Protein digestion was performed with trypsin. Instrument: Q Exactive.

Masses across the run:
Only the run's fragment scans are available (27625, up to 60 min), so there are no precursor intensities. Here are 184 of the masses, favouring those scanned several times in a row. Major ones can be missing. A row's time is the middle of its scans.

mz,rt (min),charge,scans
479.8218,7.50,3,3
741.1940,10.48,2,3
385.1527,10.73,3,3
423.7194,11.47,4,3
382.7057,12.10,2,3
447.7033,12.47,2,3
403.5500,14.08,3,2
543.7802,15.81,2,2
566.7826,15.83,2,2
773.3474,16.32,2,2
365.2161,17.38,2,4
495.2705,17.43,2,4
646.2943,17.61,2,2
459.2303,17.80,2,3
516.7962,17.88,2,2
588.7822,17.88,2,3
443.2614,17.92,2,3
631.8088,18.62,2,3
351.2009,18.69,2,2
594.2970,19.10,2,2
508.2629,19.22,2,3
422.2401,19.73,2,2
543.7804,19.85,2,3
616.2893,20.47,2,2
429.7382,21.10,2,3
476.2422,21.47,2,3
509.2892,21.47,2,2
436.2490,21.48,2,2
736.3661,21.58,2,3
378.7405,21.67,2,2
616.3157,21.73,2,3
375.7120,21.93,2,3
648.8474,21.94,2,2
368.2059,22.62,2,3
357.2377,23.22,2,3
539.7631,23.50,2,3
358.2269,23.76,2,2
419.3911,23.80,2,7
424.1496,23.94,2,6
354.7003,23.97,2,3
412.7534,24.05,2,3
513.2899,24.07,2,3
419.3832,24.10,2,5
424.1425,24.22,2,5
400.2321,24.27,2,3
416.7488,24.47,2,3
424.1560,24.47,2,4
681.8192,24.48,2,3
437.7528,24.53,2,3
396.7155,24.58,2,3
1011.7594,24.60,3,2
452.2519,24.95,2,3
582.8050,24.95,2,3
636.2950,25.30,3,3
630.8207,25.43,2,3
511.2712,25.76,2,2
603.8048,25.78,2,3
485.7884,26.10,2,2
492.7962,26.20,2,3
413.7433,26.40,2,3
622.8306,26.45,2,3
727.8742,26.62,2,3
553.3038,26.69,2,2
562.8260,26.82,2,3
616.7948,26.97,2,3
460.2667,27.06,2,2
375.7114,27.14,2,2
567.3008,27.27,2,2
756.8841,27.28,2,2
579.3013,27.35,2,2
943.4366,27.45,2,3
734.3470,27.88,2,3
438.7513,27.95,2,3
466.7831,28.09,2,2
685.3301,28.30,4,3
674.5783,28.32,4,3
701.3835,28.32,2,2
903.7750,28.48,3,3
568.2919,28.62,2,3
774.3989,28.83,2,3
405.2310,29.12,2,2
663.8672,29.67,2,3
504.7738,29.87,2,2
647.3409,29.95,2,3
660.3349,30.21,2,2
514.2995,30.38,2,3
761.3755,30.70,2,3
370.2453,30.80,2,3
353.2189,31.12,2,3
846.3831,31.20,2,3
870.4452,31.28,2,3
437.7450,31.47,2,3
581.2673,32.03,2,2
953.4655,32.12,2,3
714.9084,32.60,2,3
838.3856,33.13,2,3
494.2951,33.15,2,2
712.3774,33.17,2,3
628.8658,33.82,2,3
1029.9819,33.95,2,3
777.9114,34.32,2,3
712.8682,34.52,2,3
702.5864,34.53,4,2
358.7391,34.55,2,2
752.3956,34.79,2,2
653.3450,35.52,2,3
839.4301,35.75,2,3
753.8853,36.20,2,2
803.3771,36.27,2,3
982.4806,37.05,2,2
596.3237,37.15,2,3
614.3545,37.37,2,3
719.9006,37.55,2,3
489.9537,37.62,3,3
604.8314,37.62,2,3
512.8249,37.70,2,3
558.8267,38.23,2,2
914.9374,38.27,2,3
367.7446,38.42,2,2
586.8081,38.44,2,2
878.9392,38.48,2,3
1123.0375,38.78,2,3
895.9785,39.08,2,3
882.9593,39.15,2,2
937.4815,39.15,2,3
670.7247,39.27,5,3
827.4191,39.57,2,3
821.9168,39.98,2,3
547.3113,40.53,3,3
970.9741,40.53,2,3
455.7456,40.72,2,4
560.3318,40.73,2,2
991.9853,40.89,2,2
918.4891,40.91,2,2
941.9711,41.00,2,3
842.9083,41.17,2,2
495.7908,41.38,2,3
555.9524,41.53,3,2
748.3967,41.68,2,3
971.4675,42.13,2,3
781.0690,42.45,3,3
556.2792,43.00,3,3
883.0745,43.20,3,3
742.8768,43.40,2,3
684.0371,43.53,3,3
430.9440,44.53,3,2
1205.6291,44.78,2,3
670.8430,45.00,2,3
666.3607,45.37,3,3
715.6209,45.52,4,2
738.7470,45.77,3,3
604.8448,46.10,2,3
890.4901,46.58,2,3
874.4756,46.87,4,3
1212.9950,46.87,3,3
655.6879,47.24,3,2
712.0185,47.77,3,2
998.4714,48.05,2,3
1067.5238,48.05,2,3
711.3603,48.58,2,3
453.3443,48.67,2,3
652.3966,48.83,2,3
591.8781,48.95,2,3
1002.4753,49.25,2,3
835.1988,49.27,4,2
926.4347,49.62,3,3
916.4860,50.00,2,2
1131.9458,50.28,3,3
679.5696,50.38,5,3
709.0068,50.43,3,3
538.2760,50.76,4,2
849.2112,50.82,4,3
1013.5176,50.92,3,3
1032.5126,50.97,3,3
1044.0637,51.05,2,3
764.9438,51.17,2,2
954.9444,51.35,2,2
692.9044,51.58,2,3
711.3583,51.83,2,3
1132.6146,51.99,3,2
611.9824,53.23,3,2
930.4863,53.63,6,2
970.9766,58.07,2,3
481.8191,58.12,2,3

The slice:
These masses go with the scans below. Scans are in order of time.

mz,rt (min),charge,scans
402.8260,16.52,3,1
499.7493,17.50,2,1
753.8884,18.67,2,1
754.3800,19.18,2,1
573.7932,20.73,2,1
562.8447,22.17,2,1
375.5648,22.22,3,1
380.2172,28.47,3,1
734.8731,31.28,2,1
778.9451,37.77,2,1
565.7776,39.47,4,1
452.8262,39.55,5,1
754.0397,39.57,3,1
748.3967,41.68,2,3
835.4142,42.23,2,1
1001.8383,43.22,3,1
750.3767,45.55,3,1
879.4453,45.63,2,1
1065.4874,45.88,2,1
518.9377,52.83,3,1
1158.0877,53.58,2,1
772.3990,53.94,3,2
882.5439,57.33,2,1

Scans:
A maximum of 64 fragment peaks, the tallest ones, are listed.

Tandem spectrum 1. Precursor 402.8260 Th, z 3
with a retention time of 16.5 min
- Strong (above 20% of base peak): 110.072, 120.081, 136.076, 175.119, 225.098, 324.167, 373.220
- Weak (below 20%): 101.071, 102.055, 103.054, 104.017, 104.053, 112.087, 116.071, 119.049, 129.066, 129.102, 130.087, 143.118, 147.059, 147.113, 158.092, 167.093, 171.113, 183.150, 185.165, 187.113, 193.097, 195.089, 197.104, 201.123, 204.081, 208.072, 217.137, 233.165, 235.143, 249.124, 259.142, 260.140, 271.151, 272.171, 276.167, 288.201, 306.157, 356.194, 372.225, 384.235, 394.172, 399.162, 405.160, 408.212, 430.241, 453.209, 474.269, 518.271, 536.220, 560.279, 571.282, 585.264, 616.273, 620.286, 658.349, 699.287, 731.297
Assigned peaks: 399.162: y4 | 536.220: y5 +H | 699.287: y6 +Y | 249.124: a2 | 102.055: imm(E) | 110.072: imm(H) | 120.081: imm(F) | 136.076: imm(Y)
What it could be:
  FEGC[Propionamide]YHGHAD 0.40

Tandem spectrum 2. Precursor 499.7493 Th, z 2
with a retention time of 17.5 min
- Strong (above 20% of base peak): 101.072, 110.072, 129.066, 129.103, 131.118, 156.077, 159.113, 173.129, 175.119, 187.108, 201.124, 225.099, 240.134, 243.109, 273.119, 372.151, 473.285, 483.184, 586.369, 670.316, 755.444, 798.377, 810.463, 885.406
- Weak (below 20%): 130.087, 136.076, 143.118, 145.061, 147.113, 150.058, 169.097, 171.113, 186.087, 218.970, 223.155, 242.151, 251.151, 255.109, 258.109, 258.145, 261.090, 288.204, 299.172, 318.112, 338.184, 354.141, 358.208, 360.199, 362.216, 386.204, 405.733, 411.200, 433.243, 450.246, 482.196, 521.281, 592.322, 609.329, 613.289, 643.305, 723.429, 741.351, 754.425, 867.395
Assigned peaks: 156.077: y1 +H | 243.109: y2 +S | 372.151: y3 +E | 613.289: y5 +IQ | 670.316: y6 +G | 741.351: y7 +A | 798.377: y8 +G | 885.406: y9 +S | 201.124: b2 +IS | 258.145: b3 +G | 386.204: b5 +AG | 225.099: y2-18 | 354.141: y3-18 | 482.196: y4-18 | 483.184: y4-17 | 867.395: y9-18 | 240.134: b3-18 | 173.129: a2 | 358.208: a5 | 129.066: int. GA | 143.118: int. GI-28 | 145.061: int. SG | 171.113: int. GI | 186.087: int. GAG | 242.151: int. IQ | 258.109: int. QE | 273.119: int. SGAG | 299.172: int. GIQ | 101.072: imm(Q) | 110.072: imm(H)
What it could be:
  ISGAGIQESH 0.99

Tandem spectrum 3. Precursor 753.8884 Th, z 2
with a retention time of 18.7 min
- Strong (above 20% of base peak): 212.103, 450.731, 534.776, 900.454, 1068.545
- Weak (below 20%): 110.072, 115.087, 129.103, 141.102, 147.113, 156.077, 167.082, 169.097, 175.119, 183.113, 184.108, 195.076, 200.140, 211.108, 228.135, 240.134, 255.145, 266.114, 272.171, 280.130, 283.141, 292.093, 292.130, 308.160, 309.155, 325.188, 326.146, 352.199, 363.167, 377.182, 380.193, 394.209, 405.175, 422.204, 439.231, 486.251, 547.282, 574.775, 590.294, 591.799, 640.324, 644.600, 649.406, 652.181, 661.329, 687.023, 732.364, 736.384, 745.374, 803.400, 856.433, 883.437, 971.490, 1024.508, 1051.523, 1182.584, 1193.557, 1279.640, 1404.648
Assigned peaks: 175.119: y1 +R | 272.171: y2 +P | 547.282: y5 +SST | 661.329: y6 +N | 732.364: y7 +A | 803.400: y8 +A | 900.454: y9 +P | 450.731: y9^2 | 971.490: y10 +A | 486.251: y10^2 | 1068.545: y11 +P | 534.776: y11^2 | 1182.584: y12 +N | 591.799: y12^2 | 1279.640: y13 +P | 640.324: y13^2 | 228.135: b2 +LN | 325.188: b3 +P | 439.231: b4 +N | 255.145: y2-17 | 883.437: y9-17 | 1051.523: y11-17 | 211.108: b2-17 | 308.160: b3-17 | 422.204: b4-17 | 590.294: b6-17 | 200.140: a2 | 745.374: precursor-17^2 | 141.102: int. PA-28 | 169.097: int. PA | 184.108: int. NP-28 | 212.103: int. NP | 240.134: int. APA | 283.141: int. NPA | 309.155: int. PNP | 326.146: int. NPN | 380.193: int. PNPA
What it could be:
  LNPNPAPAANSSTPR 0.99

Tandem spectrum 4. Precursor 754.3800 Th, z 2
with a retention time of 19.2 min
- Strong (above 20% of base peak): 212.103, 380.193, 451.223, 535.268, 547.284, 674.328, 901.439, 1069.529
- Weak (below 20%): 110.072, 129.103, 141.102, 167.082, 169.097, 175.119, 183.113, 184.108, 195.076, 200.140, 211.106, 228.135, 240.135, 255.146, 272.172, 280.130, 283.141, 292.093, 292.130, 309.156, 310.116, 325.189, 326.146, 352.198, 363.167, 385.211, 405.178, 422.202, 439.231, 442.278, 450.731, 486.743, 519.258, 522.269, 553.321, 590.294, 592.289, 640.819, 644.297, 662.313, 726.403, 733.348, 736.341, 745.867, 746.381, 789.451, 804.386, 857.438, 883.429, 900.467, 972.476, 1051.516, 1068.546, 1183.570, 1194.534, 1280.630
Relative to scan 3, the neutral mass is about 0.98 Da heavier. The peaks in common include that scan's b2, b3, b4, y1, y2 and y5. Moved by the same mass, divided by the ion's charge: that scan's y6 to 662.313, y7 to 733.348, y8 to 804.386, y9 to 901.439, y9^2 to 451.223.
Assigned peaks: 175.119: y1 +R | 272.172: y2 +P | 547.284: y5 +SST | 662.313: y6 +N[Deamidated] | 733.348: y7 +A | 804.386: y8 +A | 901.439: y9 +P | 451.223: y9^2 | 972.476: y10 +A | 486.743: y10^2 | 1069.529: y11 +P | 535.268: y11^2 | 1183.570: y12 +N | 592.289: y12^2 | 1280.630: y13 +P | 640.819: y13^2 | 228.135: b2 +LN | 325.189: b3 +P | 439.231: b4 +N | 255.146: y2-17 | 644.297: y6-18 | 883.429: y9-18 | 1051.516: y11-18 | 211.106: b2-17 | 422.202: b4-17 | 519.258: b5-17 | 590.294: b6-17 | 200.140: a2 | 745.867: precursor-17^2 | 141.102: int. PA-28 | 169.097: int. PA | 184.108: int. NP-28 | 212.103: int. NP | 240.135: int. APA | 283.141: int. NPA | 309.156: int. PNP | 326.146: int. NPN | 380.193: int. PNPA
What it could be:
  LNPNPAPAAN[Deamidated]SSTPR 0.99

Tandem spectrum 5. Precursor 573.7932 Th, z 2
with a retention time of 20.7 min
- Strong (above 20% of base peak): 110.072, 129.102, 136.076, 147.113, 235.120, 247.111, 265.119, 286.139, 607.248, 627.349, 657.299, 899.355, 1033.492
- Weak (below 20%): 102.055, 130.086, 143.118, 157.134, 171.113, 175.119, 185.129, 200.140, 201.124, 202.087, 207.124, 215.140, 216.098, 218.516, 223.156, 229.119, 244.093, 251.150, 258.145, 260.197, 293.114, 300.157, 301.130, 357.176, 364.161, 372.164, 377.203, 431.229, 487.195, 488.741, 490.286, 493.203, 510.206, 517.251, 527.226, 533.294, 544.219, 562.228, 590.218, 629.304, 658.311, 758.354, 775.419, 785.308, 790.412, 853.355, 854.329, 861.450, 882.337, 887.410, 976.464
Assigned peaks: 147.113: y1 +K | 377.203: y3 +TE | 490.286: y4 +I | 627.349: y5 +H | 790.412: y6 +Y | 861.450: y7 +A | 431.229: y7^2 | 976.464: y8 +D | 488.741: y8^2 | 1033.492: y9 +G | 517.251: y9^2 | 171.113: b2 +LG | 286.139: b3 +D | 357.176: b4 +A | 657.299: b6 +YH | 129.102: y1-18 | 130.086: y1-17 | 143.118: a2 | 258.145: a3 | 629.304: a6 | 244.093: int. GDA | 372.164: int. AYH | 487.195: int. DAYH | 102.055: imm(E) | 110.072: imm(H) | 136.076: imm(Y)
What it could be:
  LGDAYHITEK 0.99

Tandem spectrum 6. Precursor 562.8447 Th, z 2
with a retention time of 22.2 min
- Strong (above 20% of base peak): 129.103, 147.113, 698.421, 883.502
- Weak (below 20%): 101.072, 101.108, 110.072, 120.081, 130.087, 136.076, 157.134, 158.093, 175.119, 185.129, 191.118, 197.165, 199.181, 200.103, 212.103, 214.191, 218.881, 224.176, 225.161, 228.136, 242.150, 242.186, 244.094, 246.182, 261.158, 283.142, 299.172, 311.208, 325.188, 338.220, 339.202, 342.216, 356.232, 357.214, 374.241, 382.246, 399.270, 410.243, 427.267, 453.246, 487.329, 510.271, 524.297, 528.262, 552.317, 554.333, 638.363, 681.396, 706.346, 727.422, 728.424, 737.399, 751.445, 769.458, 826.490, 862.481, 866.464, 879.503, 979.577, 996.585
Assigned peaks: 147.113: y1 +K | 246.182: y2 +V | 374.241: y3 +Q | 487.329: y4 +L | 698.421: y6 +PN | 769.458: y7 +A | 883.502: y8 +N | 996.585: y9 +L | 242.186: b2 +KL | 356.232: b3 +N | 427.267: b4 +A | 638.363: b6 +PN | 751.445: b7 +L | 879.503: b8 +Q | 129.103: y1-18 | 130.087: y1-17 | 357.214: y3-17 | 681.396: y6-17 | 224.176: b2-18 | 225.161: b2-17 | 338.220: b3-18 | 339.202: b3-17 | 410.243: b4-17 | 862.481: b8-17 | 101.108: a1 | 214.191: a2 | 399.270: a4 | 554.333: precursor-17^2 | 212.103: int. PN | 228.136: int. LN | 242.150: int. LQ | 283.142: int. NAP | 299.172: int. LNA | 325.188: int. PNL | 453.246: int. PNLQ | 552.317: int. PNLQV | 101.072: imm(Q)
What it could be:
  KLNAPNLQVK 0.99

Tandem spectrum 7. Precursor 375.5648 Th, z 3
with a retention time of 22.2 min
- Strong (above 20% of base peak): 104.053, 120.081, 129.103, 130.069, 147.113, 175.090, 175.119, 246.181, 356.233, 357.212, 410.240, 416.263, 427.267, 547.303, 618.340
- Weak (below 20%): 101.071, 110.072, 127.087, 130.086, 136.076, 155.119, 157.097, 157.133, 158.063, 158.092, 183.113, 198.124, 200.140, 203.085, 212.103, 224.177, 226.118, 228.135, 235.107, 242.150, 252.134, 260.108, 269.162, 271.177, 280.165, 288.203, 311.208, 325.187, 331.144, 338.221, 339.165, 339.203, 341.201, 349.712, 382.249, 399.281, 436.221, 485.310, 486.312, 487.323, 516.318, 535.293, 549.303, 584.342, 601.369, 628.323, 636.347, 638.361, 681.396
Same neutral mass as scan 6, in a different charge state and at about the same time. Recurring here: that scan's b3, b4, b6, y1, y2 and y4.
Assigned peaks: 147.113: y1 +K | 246.181: y2 +V | 487.323: y4 +LQ | 601.369: y5 +N | 349.712: y6^2 +P | 356.233: b3 +KLN | 427.267: b4 +A | 638.361: b6 +PN | 129.103: y1-18 | 130.086: y1-17 | 357.212: y3-17 | 584.342: y5-17 | 681.396: y6-17 | 341.201: y6-17^2 | 224.177: b2-18 | 338.221: b3-18 | 339.203: b3-17 | 410.240: b4-17 | 325.187: int. PNL | 101.071: imm(Q)
What it could be:
  KLNAPNLQVK 0.99

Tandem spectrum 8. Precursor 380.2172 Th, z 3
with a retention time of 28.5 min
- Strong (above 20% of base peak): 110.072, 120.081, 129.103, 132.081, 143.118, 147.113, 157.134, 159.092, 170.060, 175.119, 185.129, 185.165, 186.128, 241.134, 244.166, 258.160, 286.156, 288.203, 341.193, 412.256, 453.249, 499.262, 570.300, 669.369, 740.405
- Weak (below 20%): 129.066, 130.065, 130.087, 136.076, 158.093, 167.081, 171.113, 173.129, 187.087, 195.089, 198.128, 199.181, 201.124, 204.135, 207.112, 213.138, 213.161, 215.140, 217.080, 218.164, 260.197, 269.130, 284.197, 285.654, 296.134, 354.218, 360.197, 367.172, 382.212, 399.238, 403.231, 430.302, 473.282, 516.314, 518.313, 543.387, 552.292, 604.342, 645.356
Assigned peaks: 147.113: y1 +K | 204.135: y2 +G | 341.193: y3 +H | 499.262: y5 +GT | 570.300: y6 +A | 285.654: y6^2 | 669.369: y7 +V | 740.405: y8 +A | 286.156: b2 +WV | 399.238: b3 +L | 129.103: y1-18 | 130.087: y1-17 | 552.292: y6-18 | 258.160: a2 | 284.197: int. VLA | 296.134: int. GTH | 367.172: int. AGTH | 110.072: imm(H) | 159.092: imm(W)
What it could be:
  WVLAVAGTHGK 0.99

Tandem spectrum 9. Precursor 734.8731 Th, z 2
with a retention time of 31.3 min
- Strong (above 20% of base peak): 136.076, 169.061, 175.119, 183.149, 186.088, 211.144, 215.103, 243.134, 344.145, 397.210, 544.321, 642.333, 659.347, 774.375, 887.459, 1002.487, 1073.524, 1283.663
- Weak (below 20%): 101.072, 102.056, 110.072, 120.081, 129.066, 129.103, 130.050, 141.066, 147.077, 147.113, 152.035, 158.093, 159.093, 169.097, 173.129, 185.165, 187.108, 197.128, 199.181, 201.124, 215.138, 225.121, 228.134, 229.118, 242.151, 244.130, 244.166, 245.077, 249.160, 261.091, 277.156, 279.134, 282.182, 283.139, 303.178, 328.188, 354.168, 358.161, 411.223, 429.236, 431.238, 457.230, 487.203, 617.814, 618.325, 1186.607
Assigned peaks: 175.119: y1 +R | 303.178: y2 +Q | 431.238: y3 +Q | 544.321: y4 +L | 659.347: y5 +D | 774.375: y6 +D | 887.459: y7 +I | 1002.487: y8 +D | 1073.524: y9 +A | 1186.607: y10 +I | 1283.663: y11 +P | 642.333: y11^2 | 186.088: b2 +GQ | 283.139: b3 +P | 169.061: b2-17 | 158.093: a2 | 282.182: int. PIA | 344.145: int. DID | 397.210: int. PIAD | 457.230: int. IDDL | 101.072: imm(Q)
What it could be:
  GQPIADIDDLQQR 0.99

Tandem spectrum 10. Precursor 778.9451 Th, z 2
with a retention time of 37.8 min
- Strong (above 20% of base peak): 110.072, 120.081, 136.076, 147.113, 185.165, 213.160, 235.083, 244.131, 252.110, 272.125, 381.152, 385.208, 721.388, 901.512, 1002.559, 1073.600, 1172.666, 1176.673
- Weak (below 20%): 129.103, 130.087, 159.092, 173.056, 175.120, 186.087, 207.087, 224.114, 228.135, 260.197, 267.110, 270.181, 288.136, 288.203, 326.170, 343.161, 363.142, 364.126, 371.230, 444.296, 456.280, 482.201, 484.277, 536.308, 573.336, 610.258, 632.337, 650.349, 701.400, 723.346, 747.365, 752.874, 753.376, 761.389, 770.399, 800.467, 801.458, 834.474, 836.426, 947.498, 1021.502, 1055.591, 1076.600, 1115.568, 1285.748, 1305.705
Assigned peaks: 175.120: y1 +R | 288.203: y2 +I | 444.296: y4 +GV | 573.336: y5 +E | 701.400: y6 +Q | 800.467: y7 +V | 901.512: y8 +T | 1002.559: y9 +T | 1073.600: y10 +A | 1172.666: y11 +V | 1285.748: y12 +L | 173.056: b2 +DG | 272.125: b3 +V | 385.208: b4 +L | 484.277: b5 +V | 1055.591: y10-18 | 244.131: a3 | 456.280: a5 | 270.181: int. GVL
What it could be:
  DGVLVATTVQEGVIR 0.90
Probably mixed in: NHETGALIANFELK, charge 2, m/z 778.91; its peaks: 147.113: y1 | 252.110: b2 | 260.197: y2 | 381.152: b3 | 482.201: b4 | 536.308: y4 | 610.258: b6 | 650.349: y5 | 721.388: y6 | 723.346: b7 | 834.474: y7 | 836.426: b8 | 1021.502: b10 | 1305.705: y12

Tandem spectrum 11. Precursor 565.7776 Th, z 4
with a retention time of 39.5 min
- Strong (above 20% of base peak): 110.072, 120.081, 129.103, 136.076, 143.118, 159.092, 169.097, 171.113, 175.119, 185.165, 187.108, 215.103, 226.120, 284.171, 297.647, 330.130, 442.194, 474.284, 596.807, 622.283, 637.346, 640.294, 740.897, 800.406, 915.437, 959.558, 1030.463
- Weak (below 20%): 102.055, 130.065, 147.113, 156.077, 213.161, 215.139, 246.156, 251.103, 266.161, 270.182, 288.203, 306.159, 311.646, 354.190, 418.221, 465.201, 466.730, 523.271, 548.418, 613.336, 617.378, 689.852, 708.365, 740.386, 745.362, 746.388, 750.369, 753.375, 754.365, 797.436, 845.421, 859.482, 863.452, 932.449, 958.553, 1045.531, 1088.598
Assigned peaks: 147.113: y1 +K | 284.171: y2 +H | 708.365: y5 +C[Propionamide]HI | 845.421: y6 +H | 932.449: y7 +S | 466.730: y7^2 | 1045.531: y8 +L | 523.271: y8^2 | 596.807: y9^2 +F | 689.852: y10^2 +W | 754.365: y11^2 +E | 226.120: b2 +PQ | 442.194: b4 +TD | 640.294: b6 +PT | 753.375: b7 +L | 129.103: y1-18 | 266.161: y2-18 | 915.437: y7-17 | 745.362: y11-18^2 | 622.283: b6-18 | 102.055: imm(E) | 110.072: imm(H) | 120.081: imm(F) | 159.092: imm(W)
What it could be:
  PQTDPTLEWFLSHC[Propionamide]HIHK 0.99

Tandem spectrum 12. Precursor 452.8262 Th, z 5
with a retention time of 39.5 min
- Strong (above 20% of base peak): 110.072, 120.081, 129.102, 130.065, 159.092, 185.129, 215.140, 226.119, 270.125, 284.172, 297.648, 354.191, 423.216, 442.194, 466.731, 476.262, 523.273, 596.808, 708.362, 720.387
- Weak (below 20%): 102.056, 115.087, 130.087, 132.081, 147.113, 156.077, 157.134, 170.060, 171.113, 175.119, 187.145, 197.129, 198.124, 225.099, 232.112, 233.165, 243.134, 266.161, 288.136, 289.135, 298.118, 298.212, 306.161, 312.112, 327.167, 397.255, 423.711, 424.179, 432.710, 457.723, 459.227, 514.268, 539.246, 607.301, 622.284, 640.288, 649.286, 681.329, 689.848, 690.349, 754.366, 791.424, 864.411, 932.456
Same neutral mass as scan 11, in a different charge state and at about the same time. Recurring here: scan 11's y2, y5, y7, y7^2, y8^2, y9^2, y10^2 and y11^2.
Assigned peaks: 147.113: y1 +K | 284.172: y2 +H | 397.255: y3 +I | 708.362: y5 +C[Propionamide]H | 423.216: y6^2 +H | 932.456: y7 +S | 466.731: y7^2 | 523.273: y8^2 +L | 596.808: y9^2 +F | 689.848: y10^2 +W | 754.366: y11^2 +E | 226.119: b2 +PQ | 327.167: b3 +T | 442.194: b4 +D | 539.246: b5 +P | 129.102: y1-18 | 130.087: y1-17 | 266.161: y2-18 | 457.723: y7-18^2 | 514.268: y8-18^2 | 681.329: y10-17^2 | 424.179: b4-18 | 622.284: b6-18 | 864.411: b8-18 | 198.124: a2 | 187.145: int. TL-28 | 197.129: int. TL-18 | 215.140: int. TL | 225.099: int. SH | 243.134: int. LE | 312.112: int. HC[Propionamide] | 102.056: imm(E) | 110.072: imm(H) | 120.081: imm(F) | 159.092: imm(W) | 690.349: y10^2 M+1
What it could be:
  PQTDPTLEWFLSHC[Propionamide]HIHK 0.99

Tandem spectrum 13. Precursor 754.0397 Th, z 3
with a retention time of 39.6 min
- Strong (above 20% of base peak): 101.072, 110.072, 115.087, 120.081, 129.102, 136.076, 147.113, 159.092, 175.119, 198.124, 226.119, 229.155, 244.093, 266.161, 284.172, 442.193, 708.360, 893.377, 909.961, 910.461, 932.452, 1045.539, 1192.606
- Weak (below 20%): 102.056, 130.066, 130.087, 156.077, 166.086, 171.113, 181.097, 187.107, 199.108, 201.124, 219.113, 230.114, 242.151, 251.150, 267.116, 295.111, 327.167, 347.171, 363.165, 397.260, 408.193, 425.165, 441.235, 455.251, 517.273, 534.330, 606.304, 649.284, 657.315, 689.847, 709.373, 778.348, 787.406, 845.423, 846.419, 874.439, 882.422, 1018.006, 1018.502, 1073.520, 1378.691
The same neutral mass as scan 12, at another charge and at about the same time. Shared peaks include that scan's b3, b4, y1, y2, y3, y5, y7 and y10^2.
Assigned peaks: 147.113: y1 +K | 284.172: y2 +H | 397.260: y3 +I | 708.360: y5 +C[Propionamide]H | 845.423: y6 +H | 932.452: y7 +S | 1045.539: y8 +L | 1192.606: y9 +F | 1378.691: y10 +W | 689.847: y10^2 | 909.961: y14^2 | 1018.006: y16^2 +TD | 226.119: b2 +PQ | 327.167: b3 +T | 442.193: b4 +D | 882.422: b8 | 129.102: y1-18 | 130.087: y1-17 | 266.161: y2-18 | 1073.520: y17-17^2 | 425.165: b4-17 | 198.124: a2 | 171.113: int. PT-28 | 181.097: int. PT-18 | 199.108: int. PT | 201.124: int. LS | 230.114: int. QT | 251.150: int. HI | 441.235: int. PTLE | 101.072: imm(Q) | 102.056: imm(E) | 110.072: imm(H) | 120.081: imm(F) | 159.092: imm(W) | 910.461: y14^2 M+1 | 1018.502: y16^2 M+1
What it could be:
  PQTDPTLEWFLSHC[Propionamide]HIHK 0.99

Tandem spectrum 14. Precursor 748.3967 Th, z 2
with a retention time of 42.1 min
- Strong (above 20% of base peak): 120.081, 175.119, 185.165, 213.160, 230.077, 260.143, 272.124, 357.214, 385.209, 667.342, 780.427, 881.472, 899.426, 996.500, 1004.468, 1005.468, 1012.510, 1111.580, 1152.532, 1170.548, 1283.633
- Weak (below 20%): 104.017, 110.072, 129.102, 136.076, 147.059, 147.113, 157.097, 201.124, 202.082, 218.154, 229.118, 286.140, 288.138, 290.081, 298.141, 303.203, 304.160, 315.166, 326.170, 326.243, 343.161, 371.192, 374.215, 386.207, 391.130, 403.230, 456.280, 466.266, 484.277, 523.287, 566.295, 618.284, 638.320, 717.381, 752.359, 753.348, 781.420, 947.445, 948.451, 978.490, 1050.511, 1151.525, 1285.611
Assigned peaks: 175.119: y1 +R | 304.160: y2 +E | 403.230: y3 +V | 566.295: y4 +Y | 667.342: y5 +T | 780.427: y6 +L | 881.472: y7 +T | 996.500: y8 +D | 1170.548: y9 +C[Propionamide] | 1283.633: y10 +L | 213.160: b2 +LV | 326.243: b3 +L | 386.207: y3-17 | 978.490: y8-18 | 1152.532: y9-18 | 185.165: a2 | 201.124: int. VE-28 | 229.118: int. VE | 260.143: int. LC[Propionamide]-28 | 288.138: int. LC[Propionamide] | 290.081: int. C[Propionamide]D | 391.130: int. C[Propionamide]DT | 136.076: imm(Y)
What it could be:
  LVLC[Propionamide]DTLTYVER 0.99
Probably mixed in: VGDIVIFNDGYGVK, charge 2, m/z 748.40; its peaks: 147.113: y1 | 157.097: b2 | 272.124: b3 | 303.203: y3 | 385.209: b4 | 466.266: y4 | 484.277: b5 | 523.287: y5 | 638.320: y6 | 752.359: y7 | 899.426: y8 | 1012.510: y9 | 1111.580: y10

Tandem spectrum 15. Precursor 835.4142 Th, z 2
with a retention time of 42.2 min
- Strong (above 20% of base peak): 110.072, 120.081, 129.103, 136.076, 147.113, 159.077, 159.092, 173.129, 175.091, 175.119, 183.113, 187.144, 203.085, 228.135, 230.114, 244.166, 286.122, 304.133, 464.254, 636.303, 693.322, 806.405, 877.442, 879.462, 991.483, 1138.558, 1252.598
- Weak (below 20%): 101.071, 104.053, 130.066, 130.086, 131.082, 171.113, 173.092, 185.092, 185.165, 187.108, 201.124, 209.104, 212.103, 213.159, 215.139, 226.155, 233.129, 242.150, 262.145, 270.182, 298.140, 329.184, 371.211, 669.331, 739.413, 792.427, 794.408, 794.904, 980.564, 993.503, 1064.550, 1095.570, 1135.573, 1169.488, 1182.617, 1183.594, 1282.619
Assigned peaks: 147.113: y1 +K | 244.166: y2 +P | 464.254: y4 +GY | 636.303: y6 +GD | 693.322: y7 +G | 806.405: y8 +L | 877.442: y9 +A | 991.483: y10 +N | 1138.558: y11 +F | 1252.598: y12 +N | 203.085: b2 +MA | 304.133: b3 +T | 129.103: y1-18 | 130.086: y1-17 | 226.155: y2-18 | 286.122: b3-18 | 175.091: a2 | 171.113: int. LG | 173.092: int. AT | 187.144: int. TL-28 | 215.139: int. TL | 228.135: int. LN | 242.150: int. ALG | 329.184: int. TLN | 104.053: imm(M) | 120.081: imm(F) | 136.076: imm(Y)
What it could be:
  MATLNFNALGGDGYPK picked at isotope +1 0.99

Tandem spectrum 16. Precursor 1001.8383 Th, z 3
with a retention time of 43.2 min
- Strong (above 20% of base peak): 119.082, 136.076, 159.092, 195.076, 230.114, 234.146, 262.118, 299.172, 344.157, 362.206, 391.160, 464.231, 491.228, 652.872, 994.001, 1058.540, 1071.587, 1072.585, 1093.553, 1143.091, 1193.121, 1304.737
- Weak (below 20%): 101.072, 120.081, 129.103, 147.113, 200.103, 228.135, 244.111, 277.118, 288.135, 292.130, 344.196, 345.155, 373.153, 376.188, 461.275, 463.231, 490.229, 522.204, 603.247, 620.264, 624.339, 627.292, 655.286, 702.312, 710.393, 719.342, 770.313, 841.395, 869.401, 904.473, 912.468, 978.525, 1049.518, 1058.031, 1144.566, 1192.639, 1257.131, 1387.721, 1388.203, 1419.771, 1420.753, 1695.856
Assigned peaks: 147.113: y1 +K | 234.146: y2 +S | 362.206: y3 +Q | 461.275: y4 +V | 624.339: y5 +Y | 978.525: y9 | 1304.737: y12 +GLR | 652.872: y12^2 | 1419.771: y13 +N[Deamidated] | 710.393: y13^2 | 1695.856: y15 +FE | 912.468: y16^2 +Q | 994.001: y17^2 +Y | 1058.031: y18^2 +Q | 1093.553: y19^2 +A | 1143.091: y20^2 +V | 1192.639: y21^2 +V | 1257.131: y22^2 +E | 230.114: b2 +TQ | 344.157: b3 +N | 491.228: b4 +F | 620.264: b5 +E | 719.342: b6 +V | 129.103: y1-18 | 344.196: y3-18 | 1049.518: y18-17^2 | 603.247: b5-17 | 702.312: b6-17 | 463.231: a4 | 200.103: int. AQ | 228.135: int. VQ | 262.118: int. NF | 277.118: int. FE | 292.130: int. QY | 299.172: int. VAQ | 373.153: int. NFE-18 | 376.188: int. FEV | 391.160: int. NFE | 490.229: int. NFEV | 101.072: imm(Q) | 120.081: imm(F) | 136.076: imm(Y) | 1058.540: y18^2 M+1
What it could be:
  TQNFEVVAQYQFEN[Deamidated]GLRPSVAYVQSK 0.99

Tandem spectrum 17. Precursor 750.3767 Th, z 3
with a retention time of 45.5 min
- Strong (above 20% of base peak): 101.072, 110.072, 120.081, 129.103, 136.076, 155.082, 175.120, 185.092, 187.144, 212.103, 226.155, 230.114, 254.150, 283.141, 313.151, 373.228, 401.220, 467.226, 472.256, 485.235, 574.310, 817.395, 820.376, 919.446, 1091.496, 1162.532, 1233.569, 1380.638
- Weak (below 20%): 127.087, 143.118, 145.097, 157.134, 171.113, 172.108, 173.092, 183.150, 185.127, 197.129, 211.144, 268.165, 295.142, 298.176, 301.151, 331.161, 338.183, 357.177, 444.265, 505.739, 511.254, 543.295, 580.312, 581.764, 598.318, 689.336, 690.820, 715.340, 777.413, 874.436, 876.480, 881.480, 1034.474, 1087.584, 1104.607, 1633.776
Assigned peaks: 175.120: y1 +R | 338.183: y2 +Y | 574.310: y4 +HV | 689.336: y5 +D | 820.376: y6 +M | 919.446: y7 +V | 1034.474: y8 +D | 1091.496: y9 +G | 1162.532: y10 +A | 581.764: y10^2 | 1233.569: y11 +A | 1380.638: y12 +F | 690.820: y12^2 | 1633.776: y15 +PGV | 817.395: y15^2 | 173.092: b2 +AT | 301.151: b3 +Q | 1087.584: b11 | 155.082: b2-18 | 283.141: b3-18 | 485.235: b5-18 | 598.318: b6-18 | 145.097: a2 | 183.150: int. IP-28 | 211.144: int. IP | 212.103: int. TQ-18 | 230.114: int. TQ | 254.150: int. PGV | 268.165: int. IPG | 313.151: int. TQT-18 | 331.161: int. TQT | 401.220: int. PGVF | 472.256: int. PGVFA | 543.295: int. PGVFAA | 101.072: imm(Q) | 110.072: imm(H) | 120.081: imm(F) | 136.076: imm(Y)
What it could be:
  ATQTTIPGVFAAGDVMDHVYR 0.99

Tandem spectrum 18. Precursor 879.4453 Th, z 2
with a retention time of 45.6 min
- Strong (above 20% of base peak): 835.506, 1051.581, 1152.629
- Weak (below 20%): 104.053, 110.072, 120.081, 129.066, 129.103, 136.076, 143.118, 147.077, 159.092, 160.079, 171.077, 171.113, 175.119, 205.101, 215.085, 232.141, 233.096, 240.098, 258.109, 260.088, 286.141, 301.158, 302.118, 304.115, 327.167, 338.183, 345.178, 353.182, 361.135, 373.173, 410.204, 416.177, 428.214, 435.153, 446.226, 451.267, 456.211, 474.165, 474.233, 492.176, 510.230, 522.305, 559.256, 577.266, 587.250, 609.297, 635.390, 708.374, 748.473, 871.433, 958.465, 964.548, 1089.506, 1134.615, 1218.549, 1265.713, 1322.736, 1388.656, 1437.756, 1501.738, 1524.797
Assigned peaks: 175.119: y1 +R | 338.183: y2 +Y | 451.267: y3 +I | 522.305: y4 +A | 635.390: y5 +L | 748.473: y6 +L | 835.506: y7 +S | 964.548: y8 +E | 1051.581: y9 +S | 1152.629: y10 +T | 1265.713: y11 +I | 1322.736: y12 +G | 1437.756: y13 +D | 1524.797: y14 +S | 233.096: b2 +MT | 435.153: b4 +SD | 492.176: b5 +G | 1134.615: y10-18 | 215.085: b2-18 | 302.118: b3-18 | 474.165: b5-18 | 587.250: b6-18 | 205.101: a2 | 143.118: int. GI-28 | 171.113: int. GI | 260.088: int. SDG | 286.141: int. DGI | 304.115: int. TSD | 361.135: int. TSDG | 373.173: int. SDGI | 104.053: imm(M) | 136.076: imm(Y)
What it could be:
  MTSDGITSESLLAIYR picked at isotope +1 0.99

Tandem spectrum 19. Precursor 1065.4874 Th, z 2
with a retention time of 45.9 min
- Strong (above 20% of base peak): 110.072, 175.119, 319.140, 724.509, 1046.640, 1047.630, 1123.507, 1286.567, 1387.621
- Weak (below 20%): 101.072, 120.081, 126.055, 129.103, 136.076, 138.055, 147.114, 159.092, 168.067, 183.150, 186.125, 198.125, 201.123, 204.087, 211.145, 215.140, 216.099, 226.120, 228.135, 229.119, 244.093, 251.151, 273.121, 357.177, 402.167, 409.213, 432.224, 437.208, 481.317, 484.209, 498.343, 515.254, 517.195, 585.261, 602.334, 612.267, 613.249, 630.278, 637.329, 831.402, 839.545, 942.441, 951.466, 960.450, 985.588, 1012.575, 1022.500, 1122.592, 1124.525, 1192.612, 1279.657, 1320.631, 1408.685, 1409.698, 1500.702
Assigned peaks: 319.140: y2 +HY | 432.224: y3 +L | 602.334: y5 +GI | 831.402: y7 +ND | 960.450: y8 +E | 1123.507: y9 +Y | 1286.567: y10 +Y | 1387.621: y11 +T | 1500.702: y12 +L | 229.119: b2 +ID | 630.278: b6 | 942.441: y8-18 | 484.209: b5-17 | 612.267: b6-18 | 613.249: b6-17 | 201.123: a2 | 273.121: int. TGN | 357.177: int. NEL | 110.072: imm(H) | 136.076: imm(Y)
What it could be:
  IDTGNELTYYENDGILHY 0.99

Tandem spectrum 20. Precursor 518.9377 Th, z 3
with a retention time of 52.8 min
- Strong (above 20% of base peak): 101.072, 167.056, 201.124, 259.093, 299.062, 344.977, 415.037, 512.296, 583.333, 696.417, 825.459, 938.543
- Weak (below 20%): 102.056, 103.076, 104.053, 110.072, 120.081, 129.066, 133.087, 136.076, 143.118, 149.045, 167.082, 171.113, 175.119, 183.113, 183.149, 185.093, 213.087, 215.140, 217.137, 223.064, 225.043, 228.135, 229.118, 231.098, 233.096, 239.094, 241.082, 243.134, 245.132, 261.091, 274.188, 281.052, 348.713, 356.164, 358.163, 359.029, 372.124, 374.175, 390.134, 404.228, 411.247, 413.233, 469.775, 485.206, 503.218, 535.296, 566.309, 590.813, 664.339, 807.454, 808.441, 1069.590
Assigned peaks: 175.119: y1 +R | 274.188: y2 +V | 411.247: y3 +H | 512.296: y4 +T | 583.333: y5 +A | 696.417: y6 +I | 348.713: y6^2 | 825.459: y7 +E | 413.233: y7^2 | 938.543: y8 +L | 469.775: y8^2 | 1069.590: y9 +M | 535.296: y9^2 | 664.339: y11^2 +EE | 129.066: b2 +GA | 228.135: b3 +V | 566.309: y5-17 | 807.454: y7-18 | 404.228: y7-18^2 | 590.813: y10-18^2 | 101.072: a2 | 143.118: int. AV-28 | 171.113: int. AV | 201.124: int. VE-28 | 215.140: int. LE-28 | 217.137: int. ML-28 | 229.118: int. VE | 231.098: int. EE-28 | 233.096: int. EM-28 | 241.082: int. EE-18 | 243.134: int. LE | 245.132: int. ML | 259.093: int. EE | 261.091: int. EM | 356.164: int. EML-18 | 358.163: int. VEE | 372.124: int. EEM-18 | 374.175: int. EML | 390.134: int. EEM | 503.218: int. EEML | 102.056: imm(E) | 104.053: imm(M) | 110.072: imm(H)
What it could be:
  GAVEEMLEIATHVR 0.99

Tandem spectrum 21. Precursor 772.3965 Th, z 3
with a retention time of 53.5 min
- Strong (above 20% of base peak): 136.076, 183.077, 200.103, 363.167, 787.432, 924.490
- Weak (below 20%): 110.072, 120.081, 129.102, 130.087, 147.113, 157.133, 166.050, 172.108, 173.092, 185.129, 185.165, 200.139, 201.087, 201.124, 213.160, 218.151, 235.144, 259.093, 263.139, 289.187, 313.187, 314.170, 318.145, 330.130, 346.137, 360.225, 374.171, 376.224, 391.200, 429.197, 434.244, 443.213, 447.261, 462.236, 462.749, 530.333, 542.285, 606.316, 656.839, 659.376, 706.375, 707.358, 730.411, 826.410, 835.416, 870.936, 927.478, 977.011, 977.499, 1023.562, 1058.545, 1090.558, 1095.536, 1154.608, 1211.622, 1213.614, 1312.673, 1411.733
Assigned peaks: 147.113: y1 +K | 218.151: y2 +A | 289.187: y3 +A | 360.225: y4 +A | 530.333: y6 +GL | 659.376: y7 +E | 730.411: y8 +A | 787.432: y9 +G | 924.490: y10 +H | 462.749: y10^2 | 1023.562: y11 +V | 1154.608: y12 +M | 1211.622: y13 +G | 606.316: y13^2 | 1312.673: y14 +T | 656.839: y14^2 | 1411.733: y15 +V | 706.375: y15^2 | 835.416: y17^2 +EE | 870.936: y18^2 +A | 927.478: y19^2 +L | 977.011: y20^2 +V | 1058.545: y21^2 +Y | 200.103: b2 +AQ | 363.167: b3 +Y | 462.236: b4 +V | 129.102: y1-18 | 130.087: y1-17 | 200.139: y2-18 | 201.124: y2-17 | 826.410: y17-18^2 | 183.077: b2-17 | 346.137: b3-17 | 172.108: a2 | 434.244: a4 | 157.133: int. LA-28 | 173.092: int. AE-28 | 185.129: int. LA | 185.165: int. VL-28 | 201.087: int. AE | 213.160: int. VL | 235.144: int. YV-28 | 259.093: int. EE | 263.139: int. YV | 313.187: int. GLAA | 314.170: int. LAE | 330.130: int. AEE | 376.224: int. YVL | 391.200: int. QYV | 429.197: int. AEEV | 443.213: int. LAEE | 447.261: int. YVLA | 110.072: imm(H) | 136.076: imm(Y)
What it could be:
  AQYVLAEEVTGMVHGAEGLAAAK 0.99

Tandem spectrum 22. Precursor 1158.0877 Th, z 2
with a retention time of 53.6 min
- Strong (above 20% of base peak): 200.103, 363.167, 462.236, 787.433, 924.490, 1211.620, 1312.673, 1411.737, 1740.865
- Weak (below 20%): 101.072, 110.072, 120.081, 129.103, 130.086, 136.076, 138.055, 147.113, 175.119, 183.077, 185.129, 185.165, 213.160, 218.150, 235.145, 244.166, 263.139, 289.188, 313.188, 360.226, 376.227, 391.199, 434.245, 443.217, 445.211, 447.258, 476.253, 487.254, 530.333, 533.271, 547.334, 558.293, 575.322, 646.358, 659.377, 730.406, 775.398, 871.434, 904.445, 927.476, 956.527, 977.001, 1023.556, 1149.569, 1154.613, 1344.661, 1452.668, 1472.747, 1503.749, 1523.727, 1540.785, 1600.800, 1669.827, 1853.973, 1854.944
Same neutral mass as scan 21, in a different charge state and at about the same time. Shared peaks include scan 21's y10, y11, y12, y13, y14, y15, y19^2 and y20^2.
Assigned peaks: 147.113: y1 +K | 218.150: y2 +A | 289.188: y3 +A | 360.226: y4 +A | 530.333: y6 +GL | 659.377: y7 +E | 730.406: y8 +A | 787.433: y9 +G | 924.490: y10 +H | 1023.556: y11 +V | 1154.613: y12 +M | 1211.620: y13 +G | 1312.673: y14 +T | 1411.737: y15 +V | 1540.785: y16 +E | 1669.827: y17 +E | 1740.865: y18 +A | 927.476: y19^2 +L | 977.001: y20^2 +V | 200.103: b2 +AQ | 363.167: b3 +Y | 462.236: b4 +V | 575.322: b5 +L | 646.358: b6 +A | 775.398: b7 +E | 904.445: b8 +E | 129.103: y1-18 | 130.086: y1-17 | 183.077: b2-17 | 445.211: b4-17 | 558.293: b5-17 | 434.245: a4 | 1149.569: precursor-17^2 | 185.129: int. LA | 185.165: int. VL-28 | 213.160: int. VL | 235.145: int. YV-28 | 263.139: int. YV | 313.188: int. GLAA | 376.227: int. YVL | 391.199: int. QYV | 443.217: int. LAEE | 447.258: int. YVLA | 101.072: imm(Q) | 110.072: imm(H) | 136.076: imm(Y)
What it could be:
  AQYVLAEEVTGMVHGAEGLAAAK 0.99

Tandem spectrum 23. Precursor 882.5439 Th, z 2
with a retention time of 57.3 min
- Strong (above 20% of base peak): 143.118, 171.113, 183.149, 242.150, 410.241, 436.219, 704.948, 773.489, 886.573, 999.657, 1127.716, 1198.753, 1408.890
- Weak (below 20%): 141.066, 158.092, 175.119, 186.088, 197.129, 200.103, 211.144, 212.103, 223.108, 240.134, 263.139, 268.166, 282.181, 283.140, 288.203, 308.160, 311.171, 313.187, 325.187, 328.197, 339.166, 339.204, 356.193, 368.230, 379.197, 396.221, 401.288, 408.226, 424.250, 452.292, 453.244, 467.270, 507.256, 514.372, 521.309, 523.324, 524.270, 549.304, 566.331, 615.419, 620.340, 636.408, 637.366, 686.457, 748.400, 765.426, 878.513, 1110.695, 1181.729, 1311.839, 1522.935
Assigned peaks: 175.119: y1 +R | 288.203: y2 +L | 401.288: y3 +L | 514.372: y4 +L | 615.419: y5 +T | 686.457: y6 +A | 773.489: y7 +S | 886.573: y8 +L | 999.657: y9 +I | 1127.716: y10 +Q | 1198.753: y11 +A | 1311.839: y12 +I | 1408.890: y13 +P | 704.948: y13^2 | 1522.935: y14 +N | 171.113: b2 +GI | 242.150: b3 +A | 356.193: b4 +N | 453.244: b5 +P | 566.331: b6 +I | 637.366: b7 +A | 765.426: b8 +Q | 878.513: b9 +I | 158.092: y1-17 | 1110.695: y10-17 | 1181.729: y11-17 | 339.166: b4-17 | 436.219: b5-17 | 549.304: b6-17 | 620.340: b7-17 | 748.400: b8-17 | 143.118: a2 | 328.197: a4 | 183.149: int. PI-28 | 186.088: int. AN | 200.103: int. AQ | 211.144: int. PI | 212.103: int. NP | 282.181: int. PIA | 283.140: int. ANP | 313.187: int. IAQ | 325.187: int. NPI | 396.221: int. IANP | 410.241: int. PIAQ | 523.324: int. PIAQI | 636.408: int. PIAQIL
What it could be:
  GIANPIAQILSATLLLR 0.99

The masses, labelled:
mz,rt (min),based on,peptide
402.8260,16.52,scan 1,FEGC[Propionamide]YHGHAD (only a guess)
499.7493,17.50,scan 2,ISGAGIQESH
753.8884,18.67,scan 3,LNPNPAPAANSSTPR
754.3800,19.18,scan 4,LNPNPAPAAN[Deamidated]SSTPR
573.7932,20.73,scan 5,LGDAYHITEK
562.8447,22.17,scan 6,KLNAPNLQVK
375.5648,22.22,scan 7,KLNAPNLQVK
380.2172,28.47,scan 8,WVLAVAGTHGK
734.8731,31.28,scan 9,GQPIADIDDLQQR
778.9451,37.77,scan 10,DGVLVATTVQEGVIR
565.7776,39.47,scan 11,PQTDPTLEWFLSHC[Propionamide]HIHK
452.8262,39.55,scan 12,PQTDPTLEWFLSHC[Propionamide]HIHK
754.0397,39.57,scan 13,PQTDPTLEWFLSHC[Propionamide]HIHK
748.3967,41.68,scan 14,LVLC[Propionamide]DTLTYVER
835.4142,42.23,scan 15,MATLNFNALGGDGYPK picked at isotope +1
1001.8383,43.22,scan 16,TQNFEVVAQYQFEN[Deamidated]GLRPSVAYVQSK
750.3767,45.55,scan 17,ATQTTIPGVFAAGDVMDHVYR
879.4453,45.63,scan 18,MTSDGITSESLLAIYR picked at isotope +1
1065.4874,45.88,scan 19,IDTGNELTYYENDGILHY
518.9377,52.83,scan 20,GAVEEMLEIATHVR
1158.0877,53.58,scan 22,AQYVLAEEVTGMVHGAEGLAAAK
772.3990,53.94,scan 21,AQYVLAEEVTGMVHGAEGLAAAK
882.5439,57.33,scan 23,GIANPIAQILSATLLLR